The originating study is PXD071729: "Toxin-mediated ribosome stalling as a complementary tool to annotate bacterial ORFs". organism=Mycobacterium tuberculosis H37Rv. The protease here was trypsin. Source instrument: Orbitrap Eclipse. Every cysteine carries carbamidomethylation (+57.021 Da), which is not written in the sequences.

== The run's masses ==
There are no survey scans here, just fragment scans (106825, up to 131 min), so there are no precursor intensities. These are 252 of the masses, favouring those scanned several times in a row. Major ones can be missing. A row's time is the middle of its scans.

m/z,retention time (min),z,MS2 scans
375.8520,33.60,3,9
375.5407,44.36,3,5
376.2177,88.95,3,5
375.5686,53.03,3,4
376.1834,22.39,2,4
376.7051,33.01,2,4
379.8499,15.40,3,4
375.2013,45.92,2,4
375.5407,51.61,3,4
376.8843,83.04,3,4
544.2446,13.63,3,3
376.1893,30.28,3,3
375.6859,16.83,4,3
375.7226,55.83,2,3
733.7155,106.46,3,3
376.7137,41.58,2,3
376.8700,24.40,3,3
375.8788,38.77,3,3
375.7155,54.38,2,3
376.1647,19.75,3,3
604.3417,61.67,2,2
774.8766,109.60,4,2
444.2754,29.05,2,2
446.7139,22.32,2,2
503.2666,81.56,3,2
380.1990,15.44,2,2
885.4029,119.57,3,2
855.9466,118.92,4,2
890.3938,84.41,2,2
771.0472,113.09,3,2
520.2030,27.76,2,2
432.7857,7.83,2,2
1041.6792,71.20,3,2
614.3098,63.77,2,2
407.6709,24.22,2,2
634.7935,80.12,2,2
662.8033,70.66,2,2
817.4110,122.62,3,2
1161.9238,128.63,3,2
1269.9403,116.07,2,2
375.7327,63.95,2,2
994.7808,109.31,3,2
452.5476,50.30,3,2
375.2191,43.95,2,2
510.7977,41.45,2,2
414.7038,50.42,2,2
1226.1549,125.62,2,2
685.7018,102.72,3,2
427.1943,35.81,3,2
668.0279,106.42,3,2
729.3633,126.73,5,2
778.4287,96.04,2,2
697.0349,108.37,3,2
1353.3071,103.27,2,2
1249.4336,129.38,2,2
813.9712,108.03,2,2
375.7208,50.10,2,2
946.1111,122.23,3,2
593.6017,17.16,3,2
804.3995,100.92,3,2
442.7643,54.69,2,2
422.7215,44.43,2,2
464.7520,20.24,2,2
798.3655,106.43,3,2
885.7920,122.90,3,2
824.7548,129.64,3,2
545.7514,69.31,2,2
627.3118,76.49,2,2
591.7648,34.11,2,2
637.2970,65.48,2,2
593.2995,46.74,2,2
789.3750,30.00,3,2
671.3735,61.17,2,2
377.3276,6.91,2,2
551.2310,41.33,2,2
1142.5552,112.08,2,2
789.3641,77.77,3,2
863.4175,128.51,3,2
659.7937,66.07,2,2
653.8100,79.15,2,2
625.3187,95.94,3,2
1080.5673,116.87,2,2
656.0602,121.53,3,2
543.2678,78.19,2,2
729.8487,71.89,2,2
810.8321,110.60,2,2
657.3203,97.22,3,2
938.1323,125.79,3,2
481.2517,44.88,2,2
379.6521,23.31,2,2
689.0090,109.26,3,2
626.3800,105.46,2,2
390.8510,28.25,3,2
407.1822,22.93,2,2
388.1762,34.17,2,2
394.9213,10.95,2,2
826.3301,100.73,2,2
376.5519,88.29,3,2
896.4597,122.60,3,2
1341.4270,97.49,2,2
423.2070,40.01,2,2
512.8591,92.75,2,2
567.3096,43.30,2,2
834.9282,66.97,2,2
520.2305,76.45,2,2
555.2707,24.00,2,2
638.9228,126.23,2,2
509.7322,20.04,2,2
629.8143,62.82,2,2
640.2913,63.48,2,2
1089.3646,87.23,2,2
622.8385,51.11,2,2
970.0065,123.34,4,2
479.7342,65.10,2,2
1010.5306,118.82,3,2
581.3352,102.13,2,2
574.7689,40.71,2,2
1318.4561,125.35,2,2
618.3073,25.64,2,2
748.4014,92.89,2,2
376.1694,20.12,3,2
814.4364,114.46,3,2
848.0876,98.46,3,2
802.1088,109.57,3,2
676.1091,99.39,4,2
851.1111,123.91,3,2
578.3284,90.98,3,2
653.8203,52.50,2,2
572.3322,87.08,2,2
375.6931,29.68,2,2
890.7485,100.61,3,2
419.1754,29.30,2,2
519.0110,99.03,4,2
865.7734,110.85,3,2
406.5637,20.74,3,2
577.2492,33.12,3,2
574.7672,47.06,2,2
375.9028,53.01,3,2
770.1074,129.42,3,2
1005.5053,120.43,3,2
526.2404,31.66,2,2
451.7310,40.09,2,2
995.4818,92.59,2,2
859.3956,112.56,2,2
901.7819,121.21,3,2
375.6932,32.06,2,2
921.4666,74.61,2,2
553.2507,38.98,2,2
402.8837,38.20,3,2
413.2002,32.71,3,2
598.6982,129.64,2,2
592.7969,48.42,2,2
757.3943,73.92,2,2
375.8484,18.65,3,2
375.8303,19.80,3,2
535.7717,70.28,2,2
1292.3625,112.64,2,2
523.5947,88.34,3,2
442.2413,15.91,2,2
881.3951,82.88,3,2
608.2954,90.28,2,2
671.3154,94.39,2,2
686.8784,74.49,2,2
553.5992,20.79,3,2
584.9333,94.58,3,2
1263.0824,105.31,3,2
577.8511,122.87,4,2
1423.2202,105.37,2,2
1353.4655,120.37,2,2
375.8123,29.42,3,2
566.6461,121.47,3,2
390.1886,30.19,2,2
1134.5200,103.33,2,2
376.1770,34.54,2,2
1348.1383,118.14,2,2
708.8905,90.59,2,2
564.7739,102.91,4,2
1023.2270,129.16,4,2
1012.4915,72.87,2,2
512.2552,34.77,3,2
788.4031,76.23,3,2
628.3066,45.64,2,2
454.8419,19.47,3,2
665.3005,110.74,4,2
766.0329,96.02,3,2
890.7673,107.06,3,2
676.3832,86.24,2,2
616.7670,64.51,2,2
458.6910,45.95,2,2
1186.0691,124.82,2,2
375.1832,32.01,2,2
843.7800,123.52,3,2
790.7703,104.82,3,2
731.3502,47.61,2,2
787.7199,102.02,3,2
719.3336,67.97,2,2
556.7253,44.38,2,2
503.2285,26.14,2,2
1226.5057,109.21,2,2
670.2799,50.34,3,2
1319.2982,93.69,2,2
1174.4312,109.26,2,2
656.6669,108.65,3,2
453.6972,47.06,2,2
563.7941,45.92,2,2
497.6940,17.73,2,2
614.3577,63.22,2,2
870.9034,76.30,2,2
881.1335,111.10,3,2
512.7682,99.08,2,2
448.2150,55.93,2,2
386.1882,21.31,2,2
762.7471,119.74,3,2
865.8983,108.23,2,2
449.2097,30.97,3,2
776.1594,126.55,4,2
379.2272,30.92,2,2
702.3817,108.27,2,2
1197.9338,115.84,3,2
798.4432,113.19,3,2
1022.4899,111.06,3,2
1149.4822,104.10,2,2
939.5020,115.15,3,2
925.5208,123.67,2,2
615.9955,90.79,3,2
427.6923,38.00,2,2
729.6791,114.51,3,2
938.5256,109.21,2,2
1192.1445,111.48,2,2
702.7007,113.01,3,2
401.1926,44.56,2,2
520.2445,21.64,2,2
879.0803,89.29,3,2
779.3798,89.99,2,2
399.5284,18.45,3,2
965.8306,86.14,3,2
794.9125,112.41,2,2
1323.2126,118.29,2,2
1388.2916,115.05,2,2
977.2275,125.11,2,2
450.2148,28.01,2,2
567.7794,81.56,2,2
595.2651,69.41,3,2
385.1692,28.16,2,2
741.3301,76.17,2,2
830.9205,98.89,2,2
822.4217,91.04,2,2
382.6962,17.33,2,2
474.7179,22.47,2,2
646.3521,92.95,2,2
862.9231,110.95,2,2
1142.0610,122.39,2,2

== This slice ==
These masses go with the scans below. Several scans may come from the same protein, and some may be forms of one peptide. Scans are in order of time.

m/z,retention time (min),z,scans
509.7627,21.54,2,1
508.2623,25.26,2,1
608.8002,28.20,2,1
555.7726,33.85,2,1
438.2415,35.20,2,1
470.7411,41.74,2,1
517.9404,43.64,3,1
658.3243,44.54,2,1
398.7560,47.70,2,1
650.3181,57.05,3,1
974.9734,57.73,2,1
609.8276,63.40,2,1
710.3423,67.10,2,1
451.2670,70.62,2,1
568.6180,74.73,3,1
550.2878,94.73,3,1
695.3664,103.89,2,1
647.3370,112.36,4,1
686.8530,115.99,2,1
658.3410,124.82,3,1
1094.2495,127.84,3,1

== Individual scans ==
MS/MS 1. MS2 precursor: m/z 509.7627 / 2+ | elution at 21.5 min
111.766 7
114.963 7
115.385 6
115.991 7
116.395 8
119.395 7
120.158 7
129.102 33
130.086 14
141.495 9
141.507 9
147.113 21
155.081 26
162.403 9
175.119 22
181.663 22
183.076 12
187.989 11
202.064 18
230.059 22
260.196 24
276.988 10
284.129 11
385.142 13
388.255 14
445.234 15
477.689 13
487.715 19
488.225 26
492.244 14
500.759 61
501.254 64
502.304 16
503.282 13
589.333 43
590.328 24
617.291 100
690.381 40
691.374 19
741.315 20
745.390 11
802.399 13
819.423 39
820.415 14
Candidate: QAETSNGALK [high]
Annotation:
111.766 7 unassigned
114.963 7 unassigned
115.385 6 unassigned
115.991 7 unassigned
116.395 8 unassigned
119.395 7 unassigned
120.158 7 unassigned
129.102 33 y1-H2O
130.086 14 y1-NH3
141.495 9 unassigned
141.507 9 unassigned
147.113 21 y1
155.081 26 unassigned
162.403 9 unassigned
175.119 22 unassigned
181.663 22 unassigned
183.076 12 b2-NH3
187.989 11 unassigned
202.064 18 unassigned
230.059 22 unassigned
260.196 24 y2
276.988 10 unassigned
284.129 11 unassigned
385.142 13 unassigned
388.255 14 y4
445.234 15 unassigned
477.689 13 unassigned
487.715 19 unassigned
488.225 26 unassigned
492.244 14 unassigned
500.759 61 precursor-H2O++
501.254 64 precursor-NH3++
502.304 16 y5
503.282 13 unassigned
589.333 43 y6
590.328 24 unassigned
617.291 100 unassigned
690.381 40 y7
691.374 19 unassigned
741.315 20 b8-H2O
745.390 11 unassigned
802.399 13 y8-NH3
819.423 39 y8
820.415 14 unassigned

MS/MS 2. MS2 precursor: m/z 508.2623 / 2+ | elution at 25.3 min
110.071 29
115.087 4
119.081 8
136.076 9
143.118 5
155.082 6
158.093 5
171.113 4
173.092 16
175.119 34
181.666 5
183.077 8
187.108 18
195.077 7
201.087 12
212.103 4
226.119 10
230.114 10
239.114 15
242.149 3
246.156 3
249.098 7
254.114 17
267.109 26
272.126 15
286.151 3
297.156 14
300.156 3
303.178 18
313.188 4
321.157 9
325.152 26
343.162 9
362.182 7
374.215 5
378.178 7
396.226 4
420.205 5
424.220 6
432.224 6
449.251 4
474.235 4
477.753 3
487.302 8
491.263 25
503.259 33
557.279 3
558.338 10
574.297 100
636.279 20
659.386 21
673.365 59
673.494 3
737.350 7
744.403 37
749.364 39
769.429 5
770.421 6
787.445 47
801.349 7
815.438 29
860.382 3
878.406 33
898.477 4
Candidate: EAAAVAAEQR [high]
Annotation:
110.071 29 unassigned
115.087 4 unassigned
119.081 8 unassigned
136.076 9 unassigned
143.118 5 internal-AV-CO
155.082 6 unassigned
158.093 5 y1-NH3
171.113 4 internal-AV
173.092 16 a2
175.119 34 y1
181.666 5 unassigned
183.077 8 b2-H2O
187.108 18 unassigned
195.077 7 unassigned
201.087 12 b2
212.103 4 unassigned
226.119 10 unassigned
230.114 10 unassigned
239.114 15 unassigned
242.149 3 internal-AAV
246.156 3 unassigned
249.098 7 unassigned
254.114 17 b3-H2O
267.109 26 unassigned
272.126 15 b3
286.151 3 y2-NH3
297.156 14 unassigned
300.156 3 unassigned
303.178 18 y2
313.188 4 internal-AAAV
321.157 9 unassigned
325.152 26 b4-H2O
343.162 9 b4
362.182 7 unassigned
374.215 5 unassigned
378.178 7 unassigned
396.226 4 unassigned
420.205 5 unassigned
424.220 6 b5-H2O
432.224 6 y3
449.251 4 unassigned
474.235 4 unassigned
477.753 3 unassigned
487.302 8 unassigned
491.263 25 unassigned
503.259 33 y4
557.279 3 unassigned
558.338 10 unassigned
574.297 100 y5
636.279 20 unassigned
659.386 21 unassigned
673.365 59 y6
673.494 3 unassigned
737.350 7 unassigned
744.403 37 y7
749.364 39 unassigned
769.429 5 unassigned
770.421 6 unassigned
787.445 47 unassigned
801.349 7 unassigned
815.438 29 y8
860.382 3 unassigned
878.406 33 unassigned
898.477 4 unassigned
Likely co-fragmented peptide: TQQTAIQAR, 2+, precursor 508.78. Ions: b2 230.114, y2 246.156, y3 374.215, y4 487.302, y5 558.338, y6 659.386, y7 787.445

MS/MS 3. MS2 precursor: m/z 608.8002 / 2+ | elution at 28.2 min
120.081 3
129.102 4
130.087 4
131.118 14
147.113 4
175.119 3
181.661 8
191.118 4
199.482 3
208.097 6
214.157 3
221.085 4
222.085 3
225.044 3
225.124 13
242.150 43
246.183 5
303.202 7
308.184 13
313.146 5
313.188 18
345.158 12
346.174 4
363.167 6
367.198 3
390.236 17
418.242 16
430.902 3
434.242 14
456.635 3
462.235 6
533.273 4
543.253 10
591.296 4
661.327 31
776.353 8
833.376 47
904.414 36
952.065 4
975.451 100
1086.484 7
Candidate: LQAAGDGADATAR [high]
Annotation:
120.081 3 unassigned
129.102 4 unassigned
130.087 4 unassigned
131.118 14 unassigned
147.113 4 unassigned
175.119 3 y1
181.661 8 unassigned
191.118 4 unassigned
199.482 3 unassigned
208.097 6 unassigned
214.157 3 a2
221.085 4 unassigned
222.085 3 unassigned
225.044 3 unassigned
225.124 13 b2-NH3
242.150 43 b2
246.183 5 unassigned
303.202 7 unassigned
308.184 13 unassigned
313.146 5 unassigned
313.188 18 b3
345.158 12 unassigned
346.174 4 unassigned
363.167 6 unassigned
367.198 3 b4-NH3
390.236 17 unassigned
418.242 16 y4
430.902 3 unassigned
434.242 14 unassigned
456.635 3 unassigned
462.235 6 unassigned
533.273 4 y5
543.253 10 y12-H2O++
591.296 4 unassigned
661.327 31 y7
776.353 8 y8
833.376 47 y9
904.414 36 y10
952.065 4 unassigned
975.451 100 y11
1086.484 7 y12-NH3

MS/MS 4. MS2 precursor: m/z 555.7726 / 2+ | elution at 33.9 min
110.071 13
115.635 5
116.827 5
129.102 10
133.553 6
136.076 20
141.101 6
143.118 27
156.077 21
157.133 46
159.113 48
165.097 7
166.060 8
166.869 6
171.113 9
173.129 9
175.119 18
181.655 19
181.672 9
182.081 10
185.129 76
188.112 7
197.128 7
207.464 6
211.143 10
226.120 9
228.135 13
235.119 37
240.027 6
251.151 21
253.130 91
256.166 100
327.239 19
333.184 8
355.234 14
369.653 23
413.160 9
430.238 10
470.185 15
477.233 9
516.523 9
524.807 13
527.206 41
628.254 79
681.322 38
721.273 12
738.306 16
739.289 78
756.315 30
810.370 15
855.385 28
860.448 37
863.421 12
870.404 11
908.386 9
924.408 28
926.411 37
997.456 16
Candidate: IAAVQTGGCPH [high]
Annotation:
110.071 13 H immonium
115.635 5 unassigned
116.827 5 unassigned
129.102 10 unassigned
133.553 6 unassigned
136.076 20 unassigned
141.101 6 unassigned
143.118 27 internal-AV-CO
156.077 21 y1
157.133 46 a2
159.113 48 unassigned
165.097 7 unassigned
166.060 8 unassigned
166.869 6 unassigned
171.113 9 internal-AV
173.129 9 unassigned
175.119 18 unassigned
181.655 19 unassigned
181.672 9 unassigned
182.081 10 unassigned
185.129 76 b2
188.112 7 unassigned
197.128 7 unassigned
207.464 6 unassigned
211.143 10 unassigned
226.120 9 unassigned
228.135 13 internal-VQ
235.119 37 y2-H2O
240.027 6 unassigned
251.151 21 unassigned
253.130 91 y2
256.166 100 b3
327.239 19 a4
333.184 8 unassigned
355.234 14 b4
369.653 23 y7-H2O++
413.160 9 y3
430.238 10 unassigned
470.185 15 y4
477.233 9 unassigned
516.523 9 unassigned
524.807 13 unassigned
527.206 41 y5
628.254 79 y6
681.322 38 unassigned
721.273 12 unassigned
738.306 16 y7-H2O
739.289 78 y7-NH3
756.315 30 y7
810.370 15 unassigned
855.385 28 y8
860.448 37 unassigned
863.421 12 unassigned
870.404 11 unassigned
908.386 9 unassigned
924.408 28 unassigned
926.411 37 y9
997.456 16 y10

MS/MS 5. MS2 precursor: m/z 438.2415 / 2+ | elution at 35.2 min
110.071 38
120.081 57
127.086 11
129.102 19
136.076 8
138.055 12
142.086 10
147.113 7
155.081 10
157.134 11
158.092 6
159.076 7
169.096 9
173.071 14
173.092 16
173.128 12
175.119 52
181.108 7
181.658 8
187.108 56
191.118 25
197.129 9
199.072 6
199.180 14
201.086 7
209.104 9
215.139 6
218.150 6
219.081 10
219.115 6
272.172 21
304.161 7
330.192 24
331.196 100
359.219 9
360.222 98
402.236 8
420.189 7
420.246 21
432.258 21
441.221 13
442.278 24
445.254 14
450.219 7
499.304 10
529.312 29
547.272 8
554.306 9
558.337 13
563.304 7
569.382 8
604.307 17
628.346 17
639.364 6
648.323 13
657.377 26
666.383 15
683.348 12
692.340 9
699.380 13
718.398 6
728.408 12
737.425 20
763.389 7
Candidate: FAQSPVAR [high]
Annotation:
110.071 38 unassigned
120.081 57 F immonium
127.086 11 unassigned
129.102 19 unassigned
136.076 8 unassigned
138.055 12 unassigned
142.086 10 unassigned
147.113 7 unassigned
155.081 10 unassigned
157.134 11 unassigned
158.092 6 y1-NH3
159.076 7 unassigned
169.096 9 unassigned
173.071 14 unassigned
173.092 16 unassigned
173.128 12 unassigned
175.119 52 y1
181.108 7 unassigned
181.658 8 unassigned
187.108 56 unassigned
191.118 25 a2
197.129 9 unassigned
199.072 6 unassigned
199.180 14 unassigned
201.086 7 unassigned
209.104 9 unassigned
215.139 6 unassigned
218.150 6 unassigned
219.081 10 unassigned
219.115 6 b2
272.172 21 unassigned
304.161 7 unassigned
330.192 24 unassigned
331.196 100 unassigned
359.219 9 unassigned
360.222 98 unassigned
402.236 8 unassigned
420.189 7 unassigned
420.246 21 unassigned
432.258 21 unassigned
441.221 13 unassigned
442.278 24 y4
445.254 14 unassigned
450.219 7 unassigned
499.304 10 unassigned
529.312 29 y5
547.272 8 unassigned
554.306 9 unassigned
558.337 13 unassigned
563.304 7 unassigned
569.382 8 unassigned
604.307 17 unassigned
628.346 17 unassigned
639.364 6 y6-H2O
648.323 13 unassigned
657.377 26 y6
666.383 15 unassigned
683.348 12 b7-H2O
692.340 9 unassigned
699.380 13 unassigned
718.398 6 unassigned
728.408 12 y7
737.425 20 unassigned
763.389 7 unassigned

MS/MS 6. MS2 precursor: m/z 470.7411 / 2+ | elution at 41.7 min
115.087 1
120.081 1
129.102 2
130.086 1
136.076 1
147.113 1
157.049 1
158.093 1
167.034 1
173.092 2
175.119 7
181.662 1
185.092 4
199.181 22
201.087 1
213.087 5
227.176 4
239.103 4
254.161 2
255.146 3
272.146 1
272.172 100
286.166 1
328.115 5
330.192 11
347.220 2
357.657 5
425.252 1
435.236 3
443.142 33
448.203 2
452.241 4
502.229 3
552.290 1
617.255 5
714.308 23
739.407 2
Candidate: LLPDDDPR [high]
Annotation:
115.087 1 unassigned
120.081 1 unassigned
129.102 2 unassigned
130.086 1 unassigned
136.076 1 unassigned
147.113 1 unassigned
157.049 1 unassigned
158.093 1 y1-NH3
167.034 1 unassigned
173.092 2 unassigned
175.119 7 y1
181.662 1 unassigned
185.092 4 internal-PD-CO
199.181 22 a2
201.087 1 unassigned
213.087 5 internal-PD
227.176 4 b2
239.103 4 unassigned
254.161 2 y2-H2O
255.146 3 y2-NH3
272.146 1 unassigned
272.172 100 y2
286.166 1 unassigned
328.115 5 internal-PDD
330.192 11 unassigned
347.220 2 unassigned
357.657 5 y6++
425.252 1 unassigned
435.236 3 unassigned
443.142 33 internal-PDDD
448.203 2 unassigned
452.241 4 unassigned
502.229 3 y4
552.290 1 unassigned
617.255 5 y5
714.308 23 y6
739.407 2 unassigned

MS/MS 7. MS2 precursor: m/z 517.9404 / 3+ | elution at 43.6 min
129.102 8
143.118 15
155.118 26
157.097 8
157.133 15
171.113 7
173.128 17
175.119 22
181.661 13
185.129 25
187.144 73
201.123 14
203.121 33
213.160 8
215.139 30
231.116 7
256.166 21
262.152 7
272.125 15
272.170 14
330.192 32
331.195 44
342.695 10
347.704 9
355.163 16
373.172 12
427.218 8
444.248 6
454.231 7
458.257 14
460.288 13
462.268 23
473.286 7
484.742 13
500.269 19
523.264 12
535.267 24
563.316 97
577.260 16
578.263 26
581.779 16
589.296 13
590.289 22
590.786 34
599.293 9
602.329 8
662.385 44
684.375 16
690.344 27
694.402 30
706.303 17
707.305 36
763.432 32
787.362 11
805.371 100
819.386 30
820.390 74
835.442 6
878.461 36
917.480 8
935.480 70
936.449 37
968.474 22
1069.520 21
Relative to scan 4, the neutral mass is about 441.27 Da heavier. Recurring here: scan 4's b2 and b3. Moved by the same mass: scan 4's y2 to 694.402 (y6 here), y5 to 968.474 (y9 here), y6 to 1069.520 (y10 here).
Candidate: IAAVQTGGCPHTAIR [high]
Annotation:
129.102 8 unassigned
143.118 15 unassigned
155.118 26 unassigned
157.097 8 unassigned
157.133 15 a2
171.113 7 unassigned
173.128 17 unassigned
175.119 22 y1
181.661 13 unassigned
185.129 25 b2
187.144 73 unassigned
201.123 14 unassigned
203.121 33 unassigned
213.160 8 unassigned
215.139 30 unassigned
231.116 7 unassigned
256.166 21 b3
262.152 7 unassigned
272.125 15 unassigned
272.170 14 unassigned
330.192 32 unassigned
331.195 44 unassigned
342.695 10 unassigned
347.704 9 y6++
355.163 16 unassigned
373.172 12 unassigned
427.218 8 unassigned
444.248 6 unassigned
454.231 7 unassigned
458.257 14 unassigned
460.288 13 y4
462.268 23 unassigned
473.286 7 unassigned
484.742 13 y9++
500.269 19 unassigned
523.264 12 unassigned
535.267 24 y10++
563.316 97 unassigned
577.260 16 unassigned
578.263 26 unassigned
581.779 16 unassigned
589.296 13 unassigned
590.289 22 y11-H2O++
590.786 34 y11-NH3++
599.293 9 y11++
602.329 8 unassigned
662.385 44 unassigned
684.375 16 unassigned
690.344 27 unassigned
694.402 30 y6
706.303 17 unassigned
707.305 36 unassigned
763.432 32 unassigned
787.362 11 unassigned
805.371 100 unassigned
819.386 30 unassigned
820.390 74 unassigned
835.442 6 unassigned
878.461 36 unassigned
917.480 8 unassigned
935.480 70 unassigned
936.449 37 unassigned
968.474 22 y9
1069.520 21 y10
Likely co-fragmented peptide: VGDTVTSLSR, 2+, precursor 517.78. Ions: b2 157.097, y2 262.152, b3 272.125, b4 373.172, y4 462.268, y5 563.316, y6 662.385, y7 763.432, y8 878.461, y9 935.480

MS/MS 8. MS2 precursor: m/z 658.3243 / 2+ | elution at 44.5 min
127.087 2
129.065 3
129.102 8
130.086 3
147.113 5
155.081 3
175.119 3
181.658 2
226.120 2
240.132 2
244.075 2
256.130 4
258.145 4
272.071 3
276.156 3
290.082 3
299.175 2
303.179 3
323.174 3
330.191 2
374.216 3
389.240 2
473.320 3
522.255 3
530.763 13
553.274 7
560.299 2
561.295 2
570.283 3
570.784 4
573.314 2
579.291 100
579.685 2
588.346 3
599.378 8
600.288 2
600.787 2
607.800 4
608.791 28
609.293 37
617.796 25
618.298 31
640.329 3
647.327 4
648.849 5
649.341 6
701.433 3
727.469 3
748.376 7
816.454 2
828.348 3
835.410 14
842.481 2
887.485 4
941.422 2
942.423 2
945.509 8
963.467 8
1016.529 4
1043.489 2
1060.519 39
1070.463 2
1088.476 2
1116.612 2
Candidate: TGPPQSTSWAQR [high]
Annotation:
127.087 2 internal-GP-CO
129.065 3 unassigned
129.102 8 unassigned
130.086 3 unassigned
147.113 5 unassigned
155.081 3 internal-GP
175.119 3 y1
181.658 2 unassigned
226.120 2 internal-PQ
240.132 2 unassigned
244.075 2 unassigned
256.130 4 b3
258.145 4 unassigned
272.071 3 unassigned
276.156 3 unassigned
290.082 3 unassigned
299.175 2 unassigned
303.179 3 y2
323.174 3 internal-PPQ
330.191 2 unassigned
374.216 3 y3
389.240 2 unassigned
473.320 3 unassigned
522.255 3 y9-NH3++
530.763 13 y9++
553.274 7 unassigned
560.299 2 y4
561.295 2 unassigned
570.283 3 y10-H2O++
570.784 4 y10-H2O++ isotope
573.314 2 unassigned
579.291 100 y10++
579.685 2 unassigned
588.346 3 unassigned
599.378 8 unassigned
600.288 2 unassigned
600.787 2 unassigned
607.800 4 y11++
608.791 28 unassigned
609.293 37 unassigned
617.796 25 unassigned
618.298 31 unassigned
640.329 3 unassigned
647.327 4 y5
648.849 5 unassigned
649.341 6 unassigned
701.433 3 unassigned
727.469 3 unassigned
748.376 7 y6
816.454 2 unassigned
828.348 3 unassigned
835.410 14 y7
842.481 2 unassigned
887.485 4 unassigned
941.422 2 unassigned
942.423 2 unassigned
945.509 8 unassigned
963.467 8 y8
1016.529 4 unassigned
1043.489 2 y9-NH3
1060.519 39 y9
1070.463 2 unassigned
1088.476 2 unassigned
1116.612 2 unassigned

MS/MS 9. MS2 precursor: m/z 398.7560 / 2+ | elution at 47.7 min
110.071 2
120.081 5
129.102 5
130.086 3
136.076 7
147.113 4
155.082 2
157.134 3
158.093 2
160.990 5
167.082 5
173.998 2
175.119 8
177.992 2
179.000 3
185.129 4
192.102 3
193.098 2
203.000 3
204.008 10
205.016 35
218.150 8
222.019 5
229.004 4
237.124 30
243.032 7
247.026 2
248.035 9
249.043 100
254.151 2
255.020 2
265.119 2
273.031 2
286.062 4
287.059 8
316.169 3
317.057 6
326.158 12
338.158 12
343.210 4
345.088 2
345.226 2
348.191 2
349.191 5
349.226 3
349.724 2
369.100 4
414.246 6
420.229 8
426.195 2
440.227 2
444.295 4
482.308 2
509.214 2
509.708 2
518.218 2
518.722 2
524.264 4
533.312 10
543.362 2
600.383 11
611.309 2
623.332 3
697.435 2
Candidate: VPGVVAVR [fairly high]
Annotation:
110.071 2 unassigned
120.081 5 unassigned
129.102 5 unassigned
130.086 3 unassigned
136.076 7 unassigned
147.113 4 unassigned
155.082 2 unassigned
157.134 3 unassigned
158.093 2 y1-NH3
160.990 5 unassigned
167.082 5 unassigned
173.998 2 unassigned
175.119 8 y1
177.992 2 unassigned
179.000 3 unassigned
185.129 4 unassigned
192.102 3 unassigned
193.098 2 unassigned
203.000 3 unassigned
204.008 10 unassigned
205.016 35 unassigned
218.150 8 unassigned
222.019 5 unassigned
229.004 4 unassigned
237.124 30 unassigned
243.032 7 unassigned
247.026 2 unassigned
248.035 9 unassigned
249.043 100 unassigned
254.151 2 b3
255.020 2 unassigned
265.119 2 unassigned
273.031 2 unassigned
286.062 4 unassigned
287.059 8 unassigned
316.169 3 unassigned
317.057 6 unassigned
326.158 12 unassigned
338.158 12 unassigned
343.210 4 unassigned
345.088 2 unassigned
345.226 2 y3
348.191 2 unassigned
349.191 5 unassigned
349.226 3 y7++
349.724 2 unassigned
369.100 4 unassigned
414.246 6 unassigned
420.229 8 unassigned
426.195 2 unassigned
440.227 2 unassigned
444.295 4 y4
482.308 2 unassigned
509.214 2 unassigned
509.708 2 unassigned
518.218 2 unassigned
518.722 2 unassigned
524.264 4 unassigned
533.312 10 unassigned
543.362 2 y5
600.383 11 y6
611.309 2 unassigned
623.332 3 unassigned
697.435 2 y7

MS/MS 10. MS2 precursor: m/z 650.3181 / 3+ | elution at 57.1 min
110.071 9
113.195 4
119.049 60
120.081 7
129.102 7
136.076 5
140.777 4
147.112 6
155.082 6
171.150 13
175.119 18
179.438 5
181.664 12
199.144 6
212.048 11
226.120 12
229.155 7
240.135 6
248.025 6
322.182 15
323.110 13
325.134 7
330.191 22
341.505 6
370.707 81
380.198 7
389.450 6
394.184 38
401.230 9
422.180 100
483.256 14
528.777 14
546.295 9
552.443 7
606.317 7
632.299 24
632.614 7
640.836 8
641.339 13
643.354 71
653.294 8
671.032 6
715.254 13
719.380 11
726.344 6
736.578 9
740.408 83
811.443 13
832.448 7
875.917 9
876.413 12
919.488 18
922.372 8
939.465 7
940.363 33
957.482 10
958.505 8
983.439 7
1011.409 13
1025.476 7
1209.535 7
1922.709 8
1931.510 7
Candidate: VVPGAPTGGDDGDAPPGNSLR [fairly high]
Annotation:
110.071 9 unassigned
113.195 4 unassigned
119.049 60 unassigned
120.081 7 unassigned
129.102 7 unassigned
136.076 5 unassigned
140.777 4 unassigned
147.112 6 unassigned
155.082 6 unassigned
171.150 13 a2
175.119 18 y1
179.438 5 unassigned
181.664 12 unassigned
199.144 6 b2
212.048 11 unassigned
226.120 12 internal-PGA
229.155 7 unassigned
240.135 6 unassigned
248.025 6 unassigned
322.182 15 y6++
323.110 13 unassigned
325.134 7 unassigned
330.191 22 unassigned
341.505 6 unassigned
370.707 81 y7++
380.198 7 unassigned
389.450 6 unassigned
394.184 38 unassigned
401.230 9 unassigned
422.180 100 unassigned
483.256 14 unassigned
528.777 14 unassigned
546.295 9 y5
552.443 7 unassigned
606.317 7 unassigned
632.299 24 unassigned
632.614 7 unassigned
640.836 8 unassigned
641.339 13 unassigned
643.354 71 y6
653.294 8 unassigned
671.032 6 unassigned
715.254 13 unassigned
719.380 11 unassigned
726.344 6 unassigned
736.578 9 unassigned
740.408 83 y7
811.443 13 y8
832.448 7 unassigned
875.917 9 unassigned
876.413 12 unassigned
919.488 18 unassigned
922.372 8 unassigned
939.465 7 unassigned
940.363 33 unassigned
957.482 10 unassigned
958.505 8 unassigned
983.439 7 unassigned
1011.409 13 unassigned
1025.476 7 unassigned
1209.535 7 b14
1922.709 8 unassigned
1931.510 7 unassigned

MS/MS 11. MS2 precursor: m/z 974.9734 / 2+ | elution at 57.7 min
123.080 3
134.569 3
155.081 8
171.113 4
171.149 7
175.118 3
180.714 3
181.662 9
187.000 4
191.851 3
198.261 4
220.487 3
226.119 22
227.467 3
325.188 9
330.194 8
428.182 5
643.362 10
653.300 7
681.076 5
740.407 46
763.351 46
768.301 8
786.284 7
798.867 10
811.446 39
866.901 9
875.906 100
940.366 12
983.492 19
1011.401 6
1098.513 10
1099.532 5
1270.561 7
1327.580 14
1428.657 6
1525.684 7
The same neutral mass as scan 10, in a different charge state. The peaks in common include that scan's y1, y6, y7 and y8.
Candidate: VVPGAPTGGDDGDAPPGNSLR [high]
Annotation:
123.080 3 unassigned
134.569 3 unassigned
155.081 8 internal-PG
171.113 4 unassigned
171.149 7 a2
175.118 3 y1
180.714 3 unassigned
181.662 9 unassigned
187.000 4 unassigned
191.851 3 unassigned
198.261 4 unassigned
220.487 3 unassigned
226.119 22 internal-PGA
227.467 3 unassigned
325.188 9 internal-VPGA
330.194 8 unassigned
428.182 5 internal-PTGGD
643.362 10 y6
653.300 7 unassigned
681.076 5 unassigned
740.407 46 y7
763.351 46 y16++
768.301 8 unassigned
786.284 7 unassigned
798.867 10 y17++
811.446 39 y8
866.901 9 y19-H2O++
875.906 100 y19++
940.366 12 unassigned
983.492 19 y10
1011.401 6 unassigned
1098.513 10 y11
1099.532 5 unassigned
1270.561 7 y13
1327.580 14 y14
1428.657 6 y15
1525.684 7 y16

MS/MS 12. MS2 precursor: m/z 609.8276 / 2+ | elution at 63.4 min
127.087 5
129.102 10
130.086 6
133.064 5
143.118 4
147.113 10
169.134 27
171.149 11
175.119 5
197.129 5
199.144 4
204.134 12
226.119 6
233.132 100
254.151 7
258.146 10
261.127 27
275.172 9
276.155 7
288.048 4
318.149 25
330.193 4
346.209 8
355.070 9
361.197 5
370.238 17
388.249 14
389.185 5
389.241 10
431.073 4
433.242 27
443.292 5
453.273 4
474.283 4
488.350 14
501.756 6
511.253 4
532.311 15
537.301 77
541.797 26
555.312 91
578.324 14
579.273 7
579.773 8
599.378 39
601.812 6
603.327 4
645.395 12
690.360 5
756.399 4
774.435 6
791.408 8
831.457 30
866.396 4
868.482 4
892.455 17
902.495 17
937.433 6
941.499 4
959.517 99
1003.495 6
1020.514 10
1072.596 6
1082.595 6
Candidate: VVQTTSEIWR [fairly high]
Annotation:
127.087 5 unassigned
129.102 10 unassigned
130.086 6 unassigned
133.064 5 unassigned
143.118 4 unassigned
147.113 10 unassigned
169.134 27 unassigned
171.149 11 a2
175.119 5 y1
197.129 5 unassigned
199.144 4 b2
204.134 12 unassigned
226.119 6 unassigned
233.132 100 unassigned
254.151 7 unassigned
258.146 10 unassigned
261.127 27 unassigned
275.172 9 unassigned
276.155 7 unassigned
288.048 4 unassigned
318.149 25 unassigned
330.193 4 unassigned
346.209 8 unassigned
355.070 9 unassigned
361.197 5 y2
370.238 17 unassigned
388.249 14 unassigned
389.185 5 unassigned
389.241 10 unassigned
431.073 4 unassigned
433.242 27 unassigned
443.292 5 unassigned
453.273 4 unassigned
474.283 4 y3
488.350 14 unassigned
501.756 6 y8-H2O++
511.253 4 unassigned
532.311 15 unassigned
537.301 77 unassigned
541.797 26 unassigned
555.312 91 unassigned
578.324 14 unassigned
579.273 7 unassigned
579.773 8 unassigned
599.378 39 unassigned
601.812 6 unassigned
603.327 4 y4
645.395 12 unassigned
690.360 5 y5
756.399 4 unassigned
774.435 6 unassigned
791.408 8 y6
831.457 30 unassigned
866.396 4 unassigned
868.482 4 unassigned
892.455 17 y7
902.495 17 unassigned
937.433 6 unassigned
941.499 4 unassigned
959.517 99 unassigned
1003.495 6 y8-NH3
1020.514 10 y8
1072.596 6 unassigned
1082.595 6 unassigned
Likely co-fragmented peptide: M[+15.9949]IGAGELVSAAGK, 2+, precursor 610.32. Ions: y1 147.113, y2 204.134, b2 261.127, y3 275.172, b3 318.149, y4 346.209, b4 389.185, y5 433.242, y6 532.311, y7 645.395, y8 774.435, y9 831.457, y10 902.495, y11 959.517, y12 1072.596

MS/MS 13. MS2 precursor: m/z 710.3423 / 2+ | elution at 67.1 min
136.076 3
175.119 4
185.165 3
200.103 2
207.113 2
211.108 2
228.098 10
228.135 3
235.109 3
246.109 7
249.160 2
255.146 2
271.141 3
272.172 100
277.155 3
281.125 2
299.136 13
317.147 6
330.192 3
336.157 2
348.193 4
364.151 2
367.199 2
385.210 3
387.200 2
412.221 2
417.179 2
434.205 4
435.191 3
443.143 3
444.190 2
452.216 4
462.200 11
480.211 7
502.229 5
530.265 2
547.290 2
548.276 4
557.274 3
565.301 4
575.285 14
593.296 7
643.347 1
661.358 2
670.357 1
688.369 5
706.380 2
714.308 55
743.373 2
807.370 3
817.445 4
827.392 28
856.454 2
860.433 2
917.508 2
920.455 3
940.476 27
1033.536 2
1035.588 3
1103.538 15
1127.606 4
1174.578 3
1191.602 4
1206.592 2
Against scan 6, this peptide measures about 479.20 Da heavier. The peaks in common include scan 6's y1, y2, y4 and y6. Shifted by that mass: that scan's b2 to 706.380 (b7 here).
Candidate: SGTAYLLPDDDPR [high]
Annotation:
136.076 3 Y immonium
175.119 4 y1
185.165 3 unassigned
200.103 2 unassigned
207.113 2 internal-AY-CO
211.108 2 unassigned
228.098 10 b3-H2O
228.135 3 unassigned
235.109 3 internal-AY
246.109 7 b3
249.160 2 internal-YL-CO
255.146 2 y2-NH3
271.141 3 unassigned
272.172 100 y2
277.155 3 internal-YL
281.125 2 unassigned
299.136 13 b4-H2O
317.147 6 b4
330.192 3 unassigned
336.157 2 internal-TAY
348.193 4 internal-AYL
364.151 2 unassigned
367.199 2 unassigned
385.210 3 unassigned
387.200 2 y3
412.221 2 unassigned
417.179 2 unassigned
434.205 4 unassigned
435.191 3 unassigned
443.143 3 internal-PDDD
444.190 2 unassigned
452.216 4 a5
462.200 11 b5-H2O
480.211 7 b5
502.229 5 y4
530.265 2 unassigned
547.290 2 unassigned
548.276 4 unassigned
557.274 3 unassigned
565.301 4 a6
575.285 14 b6-H2O
593.296 7 b6
643.347 1 unassigned
661.358 2 unassigned
670.357 1 unassigned
688.369 5 b7-H2O
706.380 2 b7
714.308 55 y6
743.373 2 unassigned
807.370 3 unassigned
817.445 4 unassigned
827.392 28 y7
856.454 2 unassigned
860.433 2 unassigned
917.508 2 unassigned
920.455 3 unassigned
940.476 27 y8
1033.536 2 unassigned
1035.588 3 unassigned
1103.538 15 y9
1127.606 4 unassigned
1174.578 3 y10
1191.602 4 unassigned
1206.592 2 unassigned

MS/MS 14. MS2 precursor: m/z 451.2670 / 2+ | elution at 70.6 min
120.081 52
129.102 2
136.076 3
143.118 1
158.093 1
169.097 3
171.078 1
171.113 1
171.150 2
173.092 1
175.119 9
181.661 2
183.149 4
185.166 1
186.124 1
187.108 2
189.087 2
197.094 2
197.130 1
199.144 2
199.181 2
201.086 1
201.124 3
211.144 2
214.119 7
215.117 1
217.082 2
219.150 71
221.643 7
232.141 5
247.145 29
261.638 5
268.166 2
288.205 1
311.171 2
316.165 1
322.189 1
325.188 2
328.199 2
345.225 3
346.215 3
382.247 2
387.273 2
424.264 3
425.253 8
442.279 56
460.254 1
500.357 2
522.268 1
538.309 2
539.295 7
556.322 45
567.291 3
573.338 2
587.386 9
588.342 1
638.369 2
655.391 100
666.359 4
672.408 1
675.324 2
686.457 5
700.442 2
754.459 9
Candidate: FVVNPIGR [high]
Annotation:
120.081 52 F immonium
129.102 2 unassigned
136.076 3 unassigned
143.118 1 internal-IG-CO
158.093 1 y1-NH3
169.097 3 unassigned
171.078 1 unassigned
171.113 1 internal-IG
171.150 2 internal-VV-CO
173.092 1 unassigned
175.119 9 y1
181.661 2 unassigned
183.149 4 internal-PI-CO
185.166 1 unassigned
186.124 1 internal-VN-CO
187.108 2 unassigned
189.087 2 unassigned
197.094 2 unassigned
197.130 1 unassigned
199.144 2 internal-VV
199.181 2 unassigned
201.086 1 unassigned
201.124 3 unassigned
211.144 2 internal-PI
214.119 7 internal-VN
215.117 1 y2-NH3
217.082 2 unassigned
219.150 71 a2
221.643 7 y4++
232.141 5 y2
247.145 29 b2
261.638 5 unassigned
268.166 2 internal-PIG
288.205 1 unassigned
311.171 2 internal-VNP
316.165 1 unassigned
322.189 1 unassigned
325.188 2 internal-NPI
328.199 2 y6++
345.225 3 y3
346.215 3 b3
382.247 2 unassigned
387.273 2 unassigned
424.264 3 y4-H2O
425.253 8 y4-NH3
442.279 56 y4
460.254 1 b4
500.357 2 unassigned
522.268 1 unassigned
538.309 2 unassigned
539.295 7 b5-H2O
556.322 45 y5
567.291 3 unassigned
573.338 2 unassigned
587.386 9 unassigned
588.342 1 unassigned
638.369 2 y6-NH3
655.391 100 y6
666.359 4 unassigned
672.408 1 unassigned
675.324 2 unassigned
686.457 5 unassigned
700.442 2 unassigned
754.459 9 y7

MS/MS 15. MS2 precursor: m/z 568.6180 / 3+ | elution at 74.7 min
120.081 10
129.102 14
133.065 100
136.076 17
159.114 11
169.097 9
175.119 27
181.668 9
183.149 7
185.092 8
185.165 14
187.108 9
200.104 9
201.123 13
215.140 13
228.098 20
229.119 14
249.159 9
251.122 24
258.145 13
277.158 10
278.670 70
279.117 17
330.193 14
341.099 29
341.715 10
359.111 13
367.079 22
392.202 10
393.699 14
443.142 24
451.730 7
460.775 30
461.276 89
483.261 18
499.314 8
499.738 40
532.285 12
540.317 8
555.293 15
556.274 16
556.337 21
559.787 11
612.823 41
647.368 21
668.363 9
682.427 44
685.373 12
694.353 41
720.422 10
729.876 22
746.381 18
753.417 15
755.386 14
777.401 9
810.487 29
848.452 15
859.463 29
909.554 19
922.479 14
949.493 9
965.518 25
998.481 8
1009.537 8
Against scan 13, the neutral mass is about 284.16 Da heavier. Recurring here: scan 13's y1. Shifted by that mass: that scan's y2 to 556.337 (y4 here), y6 to 998.481 (y8 here).
Candidate: SGTAYLLPDDDPRQR [high]
Annotation:
120.081 10 unassigned
129.102 14 unassigned
133.065 100 unassigned
136.076 17 Y immonium
159.114 11 unassigned
169.097 9 unassigned
175.119 27 y1
181.668 9 unassigned
183.149 7 unassigned
185.092 8 unassigned
185.165 14 unassigned
187.108 9 unassigned
200.104 9 unassigned
201.123 13 unassigned
215.140 13 unassigned
228.098 20 b3-H2O
229.119 14 unassigned
249.159 9 unassigned
251.122 24 unassigned
258.145 13 unassigned
277.158 10 unassigned
278.670 70 y4++
279.117 17 unassigned
330.193 14 unassigned
341.099 29 unassigned
341.715 10 unassigned
359.111 13 unassigned
367.079 22 unassigned
392.202 10 unassigned
393.699 14 y6++
443.142 24 internal-PDDD
451.730 7 unassigned
460.775 30 unassigned
461.276 89 internal-AYLL
483.261 18 unassigned
499.314 8 unassigned
499.738 40 y8++
532.285 12 unassigned
540.317 8 unassigned
555.293 15 unassigned
556.274 16 y9++
556.337 21 y4
559.787 11 unassigned
612.823 41 y10++
647.368 21 unassigned
668.363 9 unassigned
682.427 44 unassigned
685.373 12 unassigned
694.353 41 y11++
720.422 10 unassigned
729.876 22 y12++
746.381 18 unassigned
753.417 15 unassigned
755.386 14 unassigned
777.401 9 unassigned
810.487 29 unassigned
848.452 15 unassigned
859.463 29 unassigned
909.554 19 unassigned
922.479 14 unassigned
949.493 9 unassigned
965.518 25 unassigned
998.481 8 y8
1009.537 8 unassigned
Likely co-fragmented peptide: MFLVDTAQGR, 2+, precursor 569.29. Ions: b2 279.117, b3 392.202, y5 532.285, y7 746.381, y8 859.463

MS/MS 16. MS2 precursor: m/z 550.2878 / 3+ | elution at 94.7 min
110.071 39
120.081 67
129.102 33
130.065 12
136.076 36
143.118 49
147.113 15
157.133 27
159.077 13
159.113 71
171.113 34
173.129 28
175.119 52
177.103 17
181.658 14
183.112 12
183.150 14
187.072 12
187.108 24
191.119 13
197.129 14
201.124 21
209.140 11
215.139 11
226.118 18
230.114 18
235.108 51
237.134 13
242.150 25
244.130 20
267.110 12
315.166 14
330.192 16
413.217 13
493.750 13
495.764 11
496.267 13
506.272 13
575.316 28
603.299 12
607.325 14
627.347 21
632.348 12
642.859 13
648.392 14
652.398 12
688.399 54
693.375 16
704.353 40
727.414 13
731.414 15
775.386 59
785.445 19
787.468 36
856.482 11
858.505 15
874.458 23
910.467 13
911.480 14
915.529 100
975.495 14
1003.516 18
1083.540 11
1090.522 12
Candidate: AVALGFDTVATGHYAR [high]
Annotation:
110.071 39 H immonium
120.081 67 F immonium
129.102 33 unassigned
130.065 12 unassigned
136.076 36 Y immonium
143.118 49 a2
147.113 15 unassigned
157.133 27 unassigned
159.077 13 unassigned
159.113 71 unassigned
171.113 34 b2
173.129 28 unassigned
175.119 52 y1
177.103 17 unassigned
181.658 14 unassigned
183.112 12 unassigned
183.150 14 unassigned
187.072 12 unassigned
187.108 24 unassigned
191.119 13 unassigned
197.129 14 unassigned
201.124 21 unassigned
209.140 11 unassigned
215.139 11 unassigned
226.118 18 unassigned
230.114 18 internal-ATG
235.108 51 unassigned
237.134 13 unassigned
242.150 25 b3
244.130 20 unassigned
267.110 12 unassigned
315.166 14 unassigned
330.192 16 unassigned
413.217 13 unassigned
493.750 13 unassigned
495.764 11 unassigned
496.267 13 unassigned
506.272 13 unassigned
575.316 28 unassigned
603.299 12 y5
607.325 14 unassigned
627.347 21 unassigned
632.348 12 unassigned
642.859 13 unassigned
648.392 14 unassigned
652.398 12 unassigned
688.399 54 unassigned
693.375 16 unassigned
704.353 40 y6
727.414 13 unassigned
731.414 15 unassigned
775.386 59 b8
785.445 19 unassigned
787.468 36 unassigned
856.482 11 unassigned
858.505 15 unassigned
874.458 23 b9
910.467 13 unassigned
911.480 14 unassigned
915.529 100 unassigned
975.495 14 y9
1003.516 18 unassigned
1083.540 11 unassigned
1090.522 12 y10

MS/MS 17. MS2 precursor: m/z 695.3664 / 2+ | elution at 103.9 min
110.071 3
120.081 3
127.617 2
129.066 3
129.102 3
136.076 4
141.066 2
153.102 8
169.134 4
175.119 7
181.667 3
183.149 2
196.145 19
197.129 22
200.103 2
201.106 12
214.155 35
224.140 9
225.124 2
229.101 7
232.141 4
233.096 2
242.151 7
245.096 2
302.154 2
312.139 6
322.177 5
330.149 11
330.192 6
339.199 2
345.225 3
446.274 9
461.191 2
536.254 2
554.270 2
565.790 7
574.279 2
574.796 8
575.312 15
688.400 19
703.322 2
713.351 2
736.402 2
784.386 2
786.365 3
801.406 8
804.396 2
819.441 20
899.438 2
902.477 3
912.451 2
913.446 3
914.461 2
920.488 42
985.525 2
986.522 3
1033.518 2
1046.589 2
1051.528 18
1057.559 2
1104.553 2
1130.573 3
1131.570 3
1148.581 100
Candidate: QLPMTMLETIGR [high]
Annotation:
110.071 3 unassigned
120.081 3 unassigned
127.617 2 unassigned
129.066 3 unassigned
129.102 3 unassigned
136.076 4 unassigned
141.066 2 unassigned
153.102 8 unassigned
169.134 4 unassigned
175.119 7 y1
181.667 3 unassigned
183.149 2 unassigned
196.145 19 unassigned
197.129 22 unassigned
200.103 2 unassigned
201.106 12 internal-PM-CO
214.155 35 a2
224.140 9 b2-H2O
225.124 2 b2-NH3
229.101 7 internal-PM
232.141 4 y2
233.096 2 internal-MT
242.151 7 b2
245.096 2 unassigned
302.154 2 unassigned
312.139 6 internal-PMT-H2O
322.177 5 b3-NH3
330.149 11 internal-PMT
330.192 6 unassigned
339.199 2 b3
345.225 3 y3
446.274 9 y4
461.191 2 internal-PMTM
536.254 2 unassigned
554.270 2 b5-NH3
565.790 7 y10-H2O++
574.279 2 unassigned
574.796 8 y10++
575.312 15 y5
688.400 19 y6
703.322 2 unassigned
713.351 2 unassigned
736.402 2 unassigned
784.386 2 unassigned
786.365 3 unassigned
801.406 8 unassigned
804.396 2 unassigned
819.441 20 y7
899.438 2 unassigned
902.477 3 y8-H2O
912.451 2 unassigned
913.446 3 unassigned
914.461 2 unassigned
920.488 42 y8
985.525 2 unassigned
986.522 3 unassigned
1033.518 2 y9-H2O
1046.589 2 unassigned
1051.528 18 y9
1057.559 2 unassigned
1104.553 2 unassigned
1130.573 3 y10-H2O
1131.570 3 y10-H2O isotope
1148.581 100 y10
Likely co-fragmented peptide: QAAEELAAQLAALPQQCLR, 3+, precursor 694.37. Ions: b2 200.103, b7 713.351, b8 784.386, y6 801.406, y8 985.525

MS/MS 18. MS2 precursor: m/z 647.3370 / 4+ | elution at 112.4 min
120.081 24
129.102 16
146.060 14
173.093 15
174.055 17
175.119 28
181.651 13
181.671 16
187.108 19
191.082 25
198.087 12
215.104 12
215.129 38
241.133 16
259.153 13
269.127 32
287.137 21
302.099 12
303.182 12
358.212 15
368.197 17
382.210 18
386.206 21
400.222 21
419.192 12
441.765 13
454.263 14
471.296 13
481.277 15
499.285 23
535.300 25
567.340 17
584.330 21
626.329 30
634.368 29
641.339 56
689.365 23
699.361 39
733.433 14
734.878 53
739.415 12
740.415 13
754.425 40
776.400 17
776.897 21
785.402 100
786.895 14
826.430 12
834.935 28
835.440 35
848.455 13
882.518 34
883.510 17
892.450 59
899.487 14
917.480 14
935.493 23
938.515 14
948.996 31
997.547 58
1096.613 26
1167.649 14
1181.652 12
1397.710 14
Candidate: DGRPTVLQSLTEDPAASDVVAW[+3.9949]VR [low]
Annotation:
120.081 24 unassigned
129.102 16 unassigned
146.060 14 unassigned
173.093 15 unassigned
174.055 17 unassigned
175.119 28 y1
181.651 13 unassigned
181.671 16 unassigned
187.108 19 unassigned
191.082 25 unassigned
198.087 12 unassigned
215.104 12 unassigned
215.129 38 unassigned
241.133 16 unassigned
259.153 13 unassigned
269.127 32 unassigned
287.137 21 unassigned
302.099 12 unassigned
303.182 12 unassigned
358.212 15 unassigned
368.197 17 unassigned
382.210 18 unassigned
386.206 21 unassigned
400.222 21 unassigned
419.192 12 unassigned
441.765 13 unassigned
454.263 14 unassigned
471.296 13 unassigned
481.277 15 unassigned
499.285 23 unassigned
535.300 25 y4
567.340 17 unassigned
584.330 21 unassigned
626.329 30 b6
634.368 29 y5
641.339 56 unassigned
689.365 23 unassigned
699.361 39 unassigned
733.433 14 y6
734.878 53 unassigned
739.415 12 b7
740.415 13 unassigned
754.425 40 unassigned
776.400 17 unassigned
776.897 21 unassigned
785.402 100 unassigned
786.895 14 unassigned
826.430 12 b16++
834.935 28 unassigned
835.440 35 unassigned
848.455 13 y7
882.518 34 unassigned
883.510 17 unassigned
892.450 59 unassigned
899.487 14 unassigned
917.480 14 y8-H2O
935.493 23 y8
938.515 14 unassigned
948.996 31 unassigned
997.547 58 unassigned
1096.613 26 unassigned
1167.649 14 unassigned
1181.652 12 unassigned
1397.710 14 unassigned

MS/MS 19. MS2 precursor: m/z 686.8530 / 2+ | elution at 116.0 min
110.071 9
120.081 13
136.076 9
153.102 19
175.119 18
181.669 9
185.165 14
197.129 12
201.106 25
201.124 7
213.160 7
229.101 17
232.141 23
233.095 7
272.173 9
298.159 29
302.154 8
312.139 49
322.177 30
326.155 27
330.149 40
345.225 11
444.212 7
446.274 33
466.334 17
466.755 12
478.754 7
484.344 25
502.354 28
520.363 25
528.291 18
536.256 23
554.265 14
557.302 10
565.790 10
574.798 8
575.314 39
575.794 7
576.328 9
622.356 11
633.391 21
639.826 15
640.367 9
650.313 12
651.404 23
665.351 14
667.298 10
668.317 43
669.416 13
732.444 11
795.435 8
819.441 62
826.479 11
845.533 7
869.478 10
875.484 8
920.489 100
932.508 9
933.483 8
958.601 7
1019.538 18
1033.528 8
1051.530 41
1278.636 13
Compared with scan 17, the neutral mass is about 17.03 Da lighter. Recurring here: that scan's y2, y3, y4, y5, y7, y8, y9 and y10++. Moved by the same mass: scan 17's b3 to 322.177.
Candidate: [-17.0265]-QLPMTMLETIGR [high]
Annotation:
110.071 9 unassigned
120.081 13 unassigned
136.076 9 unassigned
153.102 19 unassigned
175.119 18 y1
181.669 9 unassigned
185.165 14 unassigned
197.129 12 a2
201.106 25 unassigned
201.124 7 unassigned
213.160 7 unassigned
229.101 17 unassigned
232.141 23 y2
233.095 7 unassigned
272.173 9 unassigned
298.159 29 unassigned
302.154 8 unassigned
312.139 49 internal-PMT-H2O
322.177 30 b3
326.155 27 unassigned
330.149 40 internal-PMT
345.225 11 y3
444.212 7 unassigned
446.274 33 y4
466.334 17 unassigned
466.755 12 unassigned
478.754 7 unassigned
484.344 25 unassigned
502.354 28 unassigned
520.363 25 unassigned
528.291 18 unassigned
536.256 23 b5-H2O
554.265 14 b5
557.302 10 y5-H2O
565.790 10 y10-H2O++
574.798 8 y10++
575.314 39 y5
575.794 7 unassigned
576.328 9 unassigned
622.356 11 unassigned
633.391 21 unassigned
639.826 15 unassigned
640.367 9 unassigned
650.313 12 unassigned
651.404 23 unassigned
665.351 14 unassigned
667.298 10 b6-H2O
668.317 43 unassigned
669.416 13 unassigned
732.444 11 unassigned
795.435 8 unassigned
819.441 62 y7
826.479 11 unassigned
845.533 7 unassigned
869.478 10 unassigned
875.484 8 unassigned
920.489 100 y8
932.508 9 unassigned
933.483 8 unassigned
958.601 7 unassigned
1019.538 18 unassigned
1033.528 8 y9-H2O
1051.530 41 y9
1278.636 13 unassigned
Likely co-fragmented peptide: VIASTGADVAAALSGAIGAMSGPLHGGAPAR, 4+, precursor 687.36. Ions: b2 213.160, y6 528.291, y7 665.351, y9 875.484, y10 932.508, y11 1019.538, y14 1278.636

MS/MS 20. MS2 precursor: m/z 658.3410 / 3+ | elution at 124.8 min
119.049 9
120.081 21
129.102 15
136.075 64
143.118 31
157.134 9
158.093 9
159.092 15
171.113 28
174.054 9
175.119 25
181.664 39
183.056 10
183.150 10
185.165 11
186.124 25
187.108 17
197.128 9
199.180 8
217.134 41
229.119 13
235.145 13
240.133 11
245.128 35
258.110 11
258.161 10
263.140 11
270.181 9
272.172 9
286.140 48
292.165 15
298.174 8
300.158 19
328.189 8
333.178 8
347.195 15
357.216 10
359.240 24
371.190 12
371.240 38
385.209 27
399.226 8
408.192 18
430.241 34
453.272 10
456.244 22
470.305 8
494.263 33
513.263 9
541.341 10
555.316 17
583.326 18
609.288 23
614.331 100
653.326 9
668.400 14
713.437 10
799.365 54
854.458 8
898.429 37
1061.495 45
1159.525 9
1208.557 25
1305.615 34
Candidate: VADVLGIPFYVW[+3.9949]DFAEK [fairly high]
Annotation:
119.049 9 unassigned
120.081 21 F immonium
129.102 15 y1-H2O
136.075 64 Y immonium
143.118 31 a2
157.134 9 unassigned
158.093 9 unassigned
159.092 15 W immonium
171.113 28 b2
174.054 9 unassigned
175.119 25 unassigned
181.664 39 unassigned
183.056 10 unassigned
183.150 10 unassigned
185.165 11 unassigned
186.124 25 unassigned
187.108 17 unassigned
197.128 9 unassigned
199.180 8 unassigned
217.134 41 internal-PF-CO
229.119 13 unassigned
235.145 13 internal-YV-CO
240.133 11 unassigned
245.128 35 internal-PF
258.110 11 unassigned
258.161 10 unassigned
263.140 11 internal-YV
270.181 9 internal-VLG
272.172 9 unassigned
286.140 48 b3
292.165 15 unassigned
298.174 8 unassigned
300.158 19 unassigned
328.189 8 internal-DVL
333.178 8 unassigned
347.195 15 y3
357.216 10 a4
359.240 24 unassigned
371.190 12 unassigned
371.240 38 unassigned
385.209 27 b4
399.226 8 internal-ADVL
408.192 18 internal-PFY
430.241 34 unassigned
453.272 10 unassigned
456.244 22 unassigned
470.305 8 unassigned
494.263 33 y4
513.263 9 unassigned
541.341 10 unassigned
555.316 17 b6
583.326 18 unassigned
609.288 23 y5
614.331 100 unassigned
653.326 9 unassigned
668.400 14 b7
713.437 10 unassigned
799.365 54 y6
854.458 8 unassigned
898.429 37 y7
1061.495 45 y8
1159.525 9 unassigned
1208.557 25 y9
1305.615 34 y10

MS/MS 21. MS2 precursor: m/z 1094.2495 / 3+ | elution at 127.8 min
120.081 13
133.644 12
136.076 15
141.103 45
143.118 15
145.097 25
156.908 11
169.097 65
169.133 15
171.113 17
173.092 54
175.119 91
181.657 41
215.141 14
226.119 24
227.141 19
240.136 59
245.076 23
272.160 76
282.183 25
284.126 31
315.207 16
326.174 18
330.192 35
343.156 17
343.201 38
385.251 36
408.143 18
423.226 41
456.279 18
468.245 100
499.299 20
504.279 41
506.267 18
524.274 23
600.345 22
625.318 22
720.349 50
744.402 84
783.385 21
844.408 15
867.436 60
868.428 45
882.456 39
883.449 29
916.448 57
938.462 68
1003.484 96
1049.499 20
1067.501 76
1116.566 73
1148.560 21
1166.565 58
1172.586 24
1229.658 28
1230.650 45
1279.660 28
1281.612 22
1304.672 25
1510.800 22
Candidate: AMGLVDTQGGFLIPAALDPAILLSGDGSTNPIR [fairly high]
Annotation:
120.081 13 F immonium
133.644 12 unassigned
136.076 15 unassigned
141.103 45 unassigned
143.118 15 unassigned
145.097 25 unassigned
156.908 11 unassigned
169.097 65 unassigned
169.133 15 unassigned
171.113 17 unassigned
173.092 54 unassigned
175.119 91 y1
181.657 41 unassigned
215.141 14 unassigned
226.119 24 unassigned
227.141 19 unassigned
240.136 59 internal-PAA
245.076 23 unassigned
272.160 76 unassigned
282.183 25 internal-IPA
284.126 31 internal-DPA
315.207 16 unassigned
326.174 18 internal-LDP
330.192 35 unassigned
343.156 17 unassigned
343.201 38 unassigned
385.251 36 y3
408.143 18 unassigned
423.226 41 unassigned
456.279 18 unassigned
468.245 100 internal-PAALD
499.299 20 y4
504.279 41 unassigned
506.267 18 unassigned
524.274 23 unassigned
600.345 22 y5
625.318 22 unassigned
720.349 50 unassigned
744.402 84 y7
783.385 21 unassigned
844.408 15 unassigned
867.436 60 unassigned
868.428 45 unassigned
882.456 39 unassigned
883.449 29 unassigned
916.448 57 y9
938.462 68 unassigned
1003.484 96 y10
1049.499 20 unassigned
1067.501 76 unassigned
1116.566 73 y11
1148.560 21 unassigned
1166.565 58 unassigned
1172.586 24 b12-H2O
1229.658 28 y12
1230.650 45 unassigned
1279.660 28 unassigned
1281.612 22 unassigned
1304.672 25 unassigned
1510.800 22 y15

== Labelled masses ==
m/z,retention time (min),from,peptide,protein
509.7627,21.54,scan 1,QAETSNGALK,Probable PhiRv1 phage protein (O06614)
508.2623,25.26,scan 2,EAAAVAAEQR,Probable PhiRv1 phage protein (O06614)
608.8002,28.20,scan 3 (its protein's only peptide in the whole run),LQAAGDGADATAR,Possible conserved transmembrane protein (O06410) (rests on one peptide)
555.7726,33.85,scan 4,IAAVQTGGCPH,ureG
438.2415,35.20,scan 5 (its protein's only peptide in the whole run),FAQSPVAR,Conserved protein (O07171) (rests on one peptide)
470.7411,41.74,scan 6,LLPDDDPR,Conserved protein (P95144)
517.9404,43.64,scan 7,IAAVQTGGCPHTAIR,ureG
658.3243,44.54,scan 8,TGPPQSTSWAQR,Probable PhiRv1 phage protein (O06614)
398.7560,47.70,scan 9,VPGVVAVR,omt
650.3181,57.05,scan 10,VVPGAPTGGDDGDAPPGNSLR,Probable PhiRv1 phage protein (O06614)
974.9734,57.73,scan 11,VVPGAPTGGDDGDAPPGNSLR,Probable PhiRv1 phage protein (O06614)
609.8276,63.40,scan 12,VVQTTSEIWR,Probable PhiRv1 phage protein (O06614)
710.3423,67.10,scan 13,SGTAYLLPDDDPR,Conserved protein (P95144)
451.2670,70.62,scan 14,FVVNPIGR,Conserved protein (P95144)
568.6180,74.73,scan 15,SGTAYLLPDDDPRQR,Conserved protein (P95144)
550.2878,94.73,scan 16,AVALGFDTVATGHYAR,mnmA
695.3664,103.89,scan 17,QLPMTMLETIGR,Conserved protein (P95144)
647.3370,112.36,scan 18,DGRPTVLQSLTEDPAASDVVAW[+3.9949]VR (only a guess),"ureG, if the peptide is right"
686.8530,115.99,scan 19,[-17.0265]-QLPMTMLETIGR,Conserved protein (P95144)
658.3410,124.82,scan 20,VADVLGIPFYVW[+3.9949]DFAEK,mnmA
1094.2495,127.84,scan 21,AMGLVDTQGGFLIPAALDPAILLSGDGSTNPIR,Probable PhiRv1 phage protein (O06614)

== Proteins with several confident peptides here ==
- Scans 1, 2, 8, 10, 11, 12 and 21: 6 peptides of Probable PhiRv1 phage protein (Rv1576c, O06614). These scans cover residues 73-93, 123-134, 172-214, 219-228 and 366-375 of its 473 residues.
- Scans 4 and 7: 2 peptides of Urease accessory protein UreG (ureG, P9WFE3). These scans cover residues 82-96 of its 224 residues. Scan 18 may belong here too.
- Scans 6, 13, 14, 15, 17 and 19: 5 peptides of Conserved protein (Rv1871c, P95144). These scans cover residues 18-37 and 88-102 of its 129 residues.
- Scans 16 and 20: 2 peptides of tRNA-specific 2-thiouridylase MnmA (mnmA, P9WJS5). These scans cover residues 60-76 and 114-129 of its 367 residues.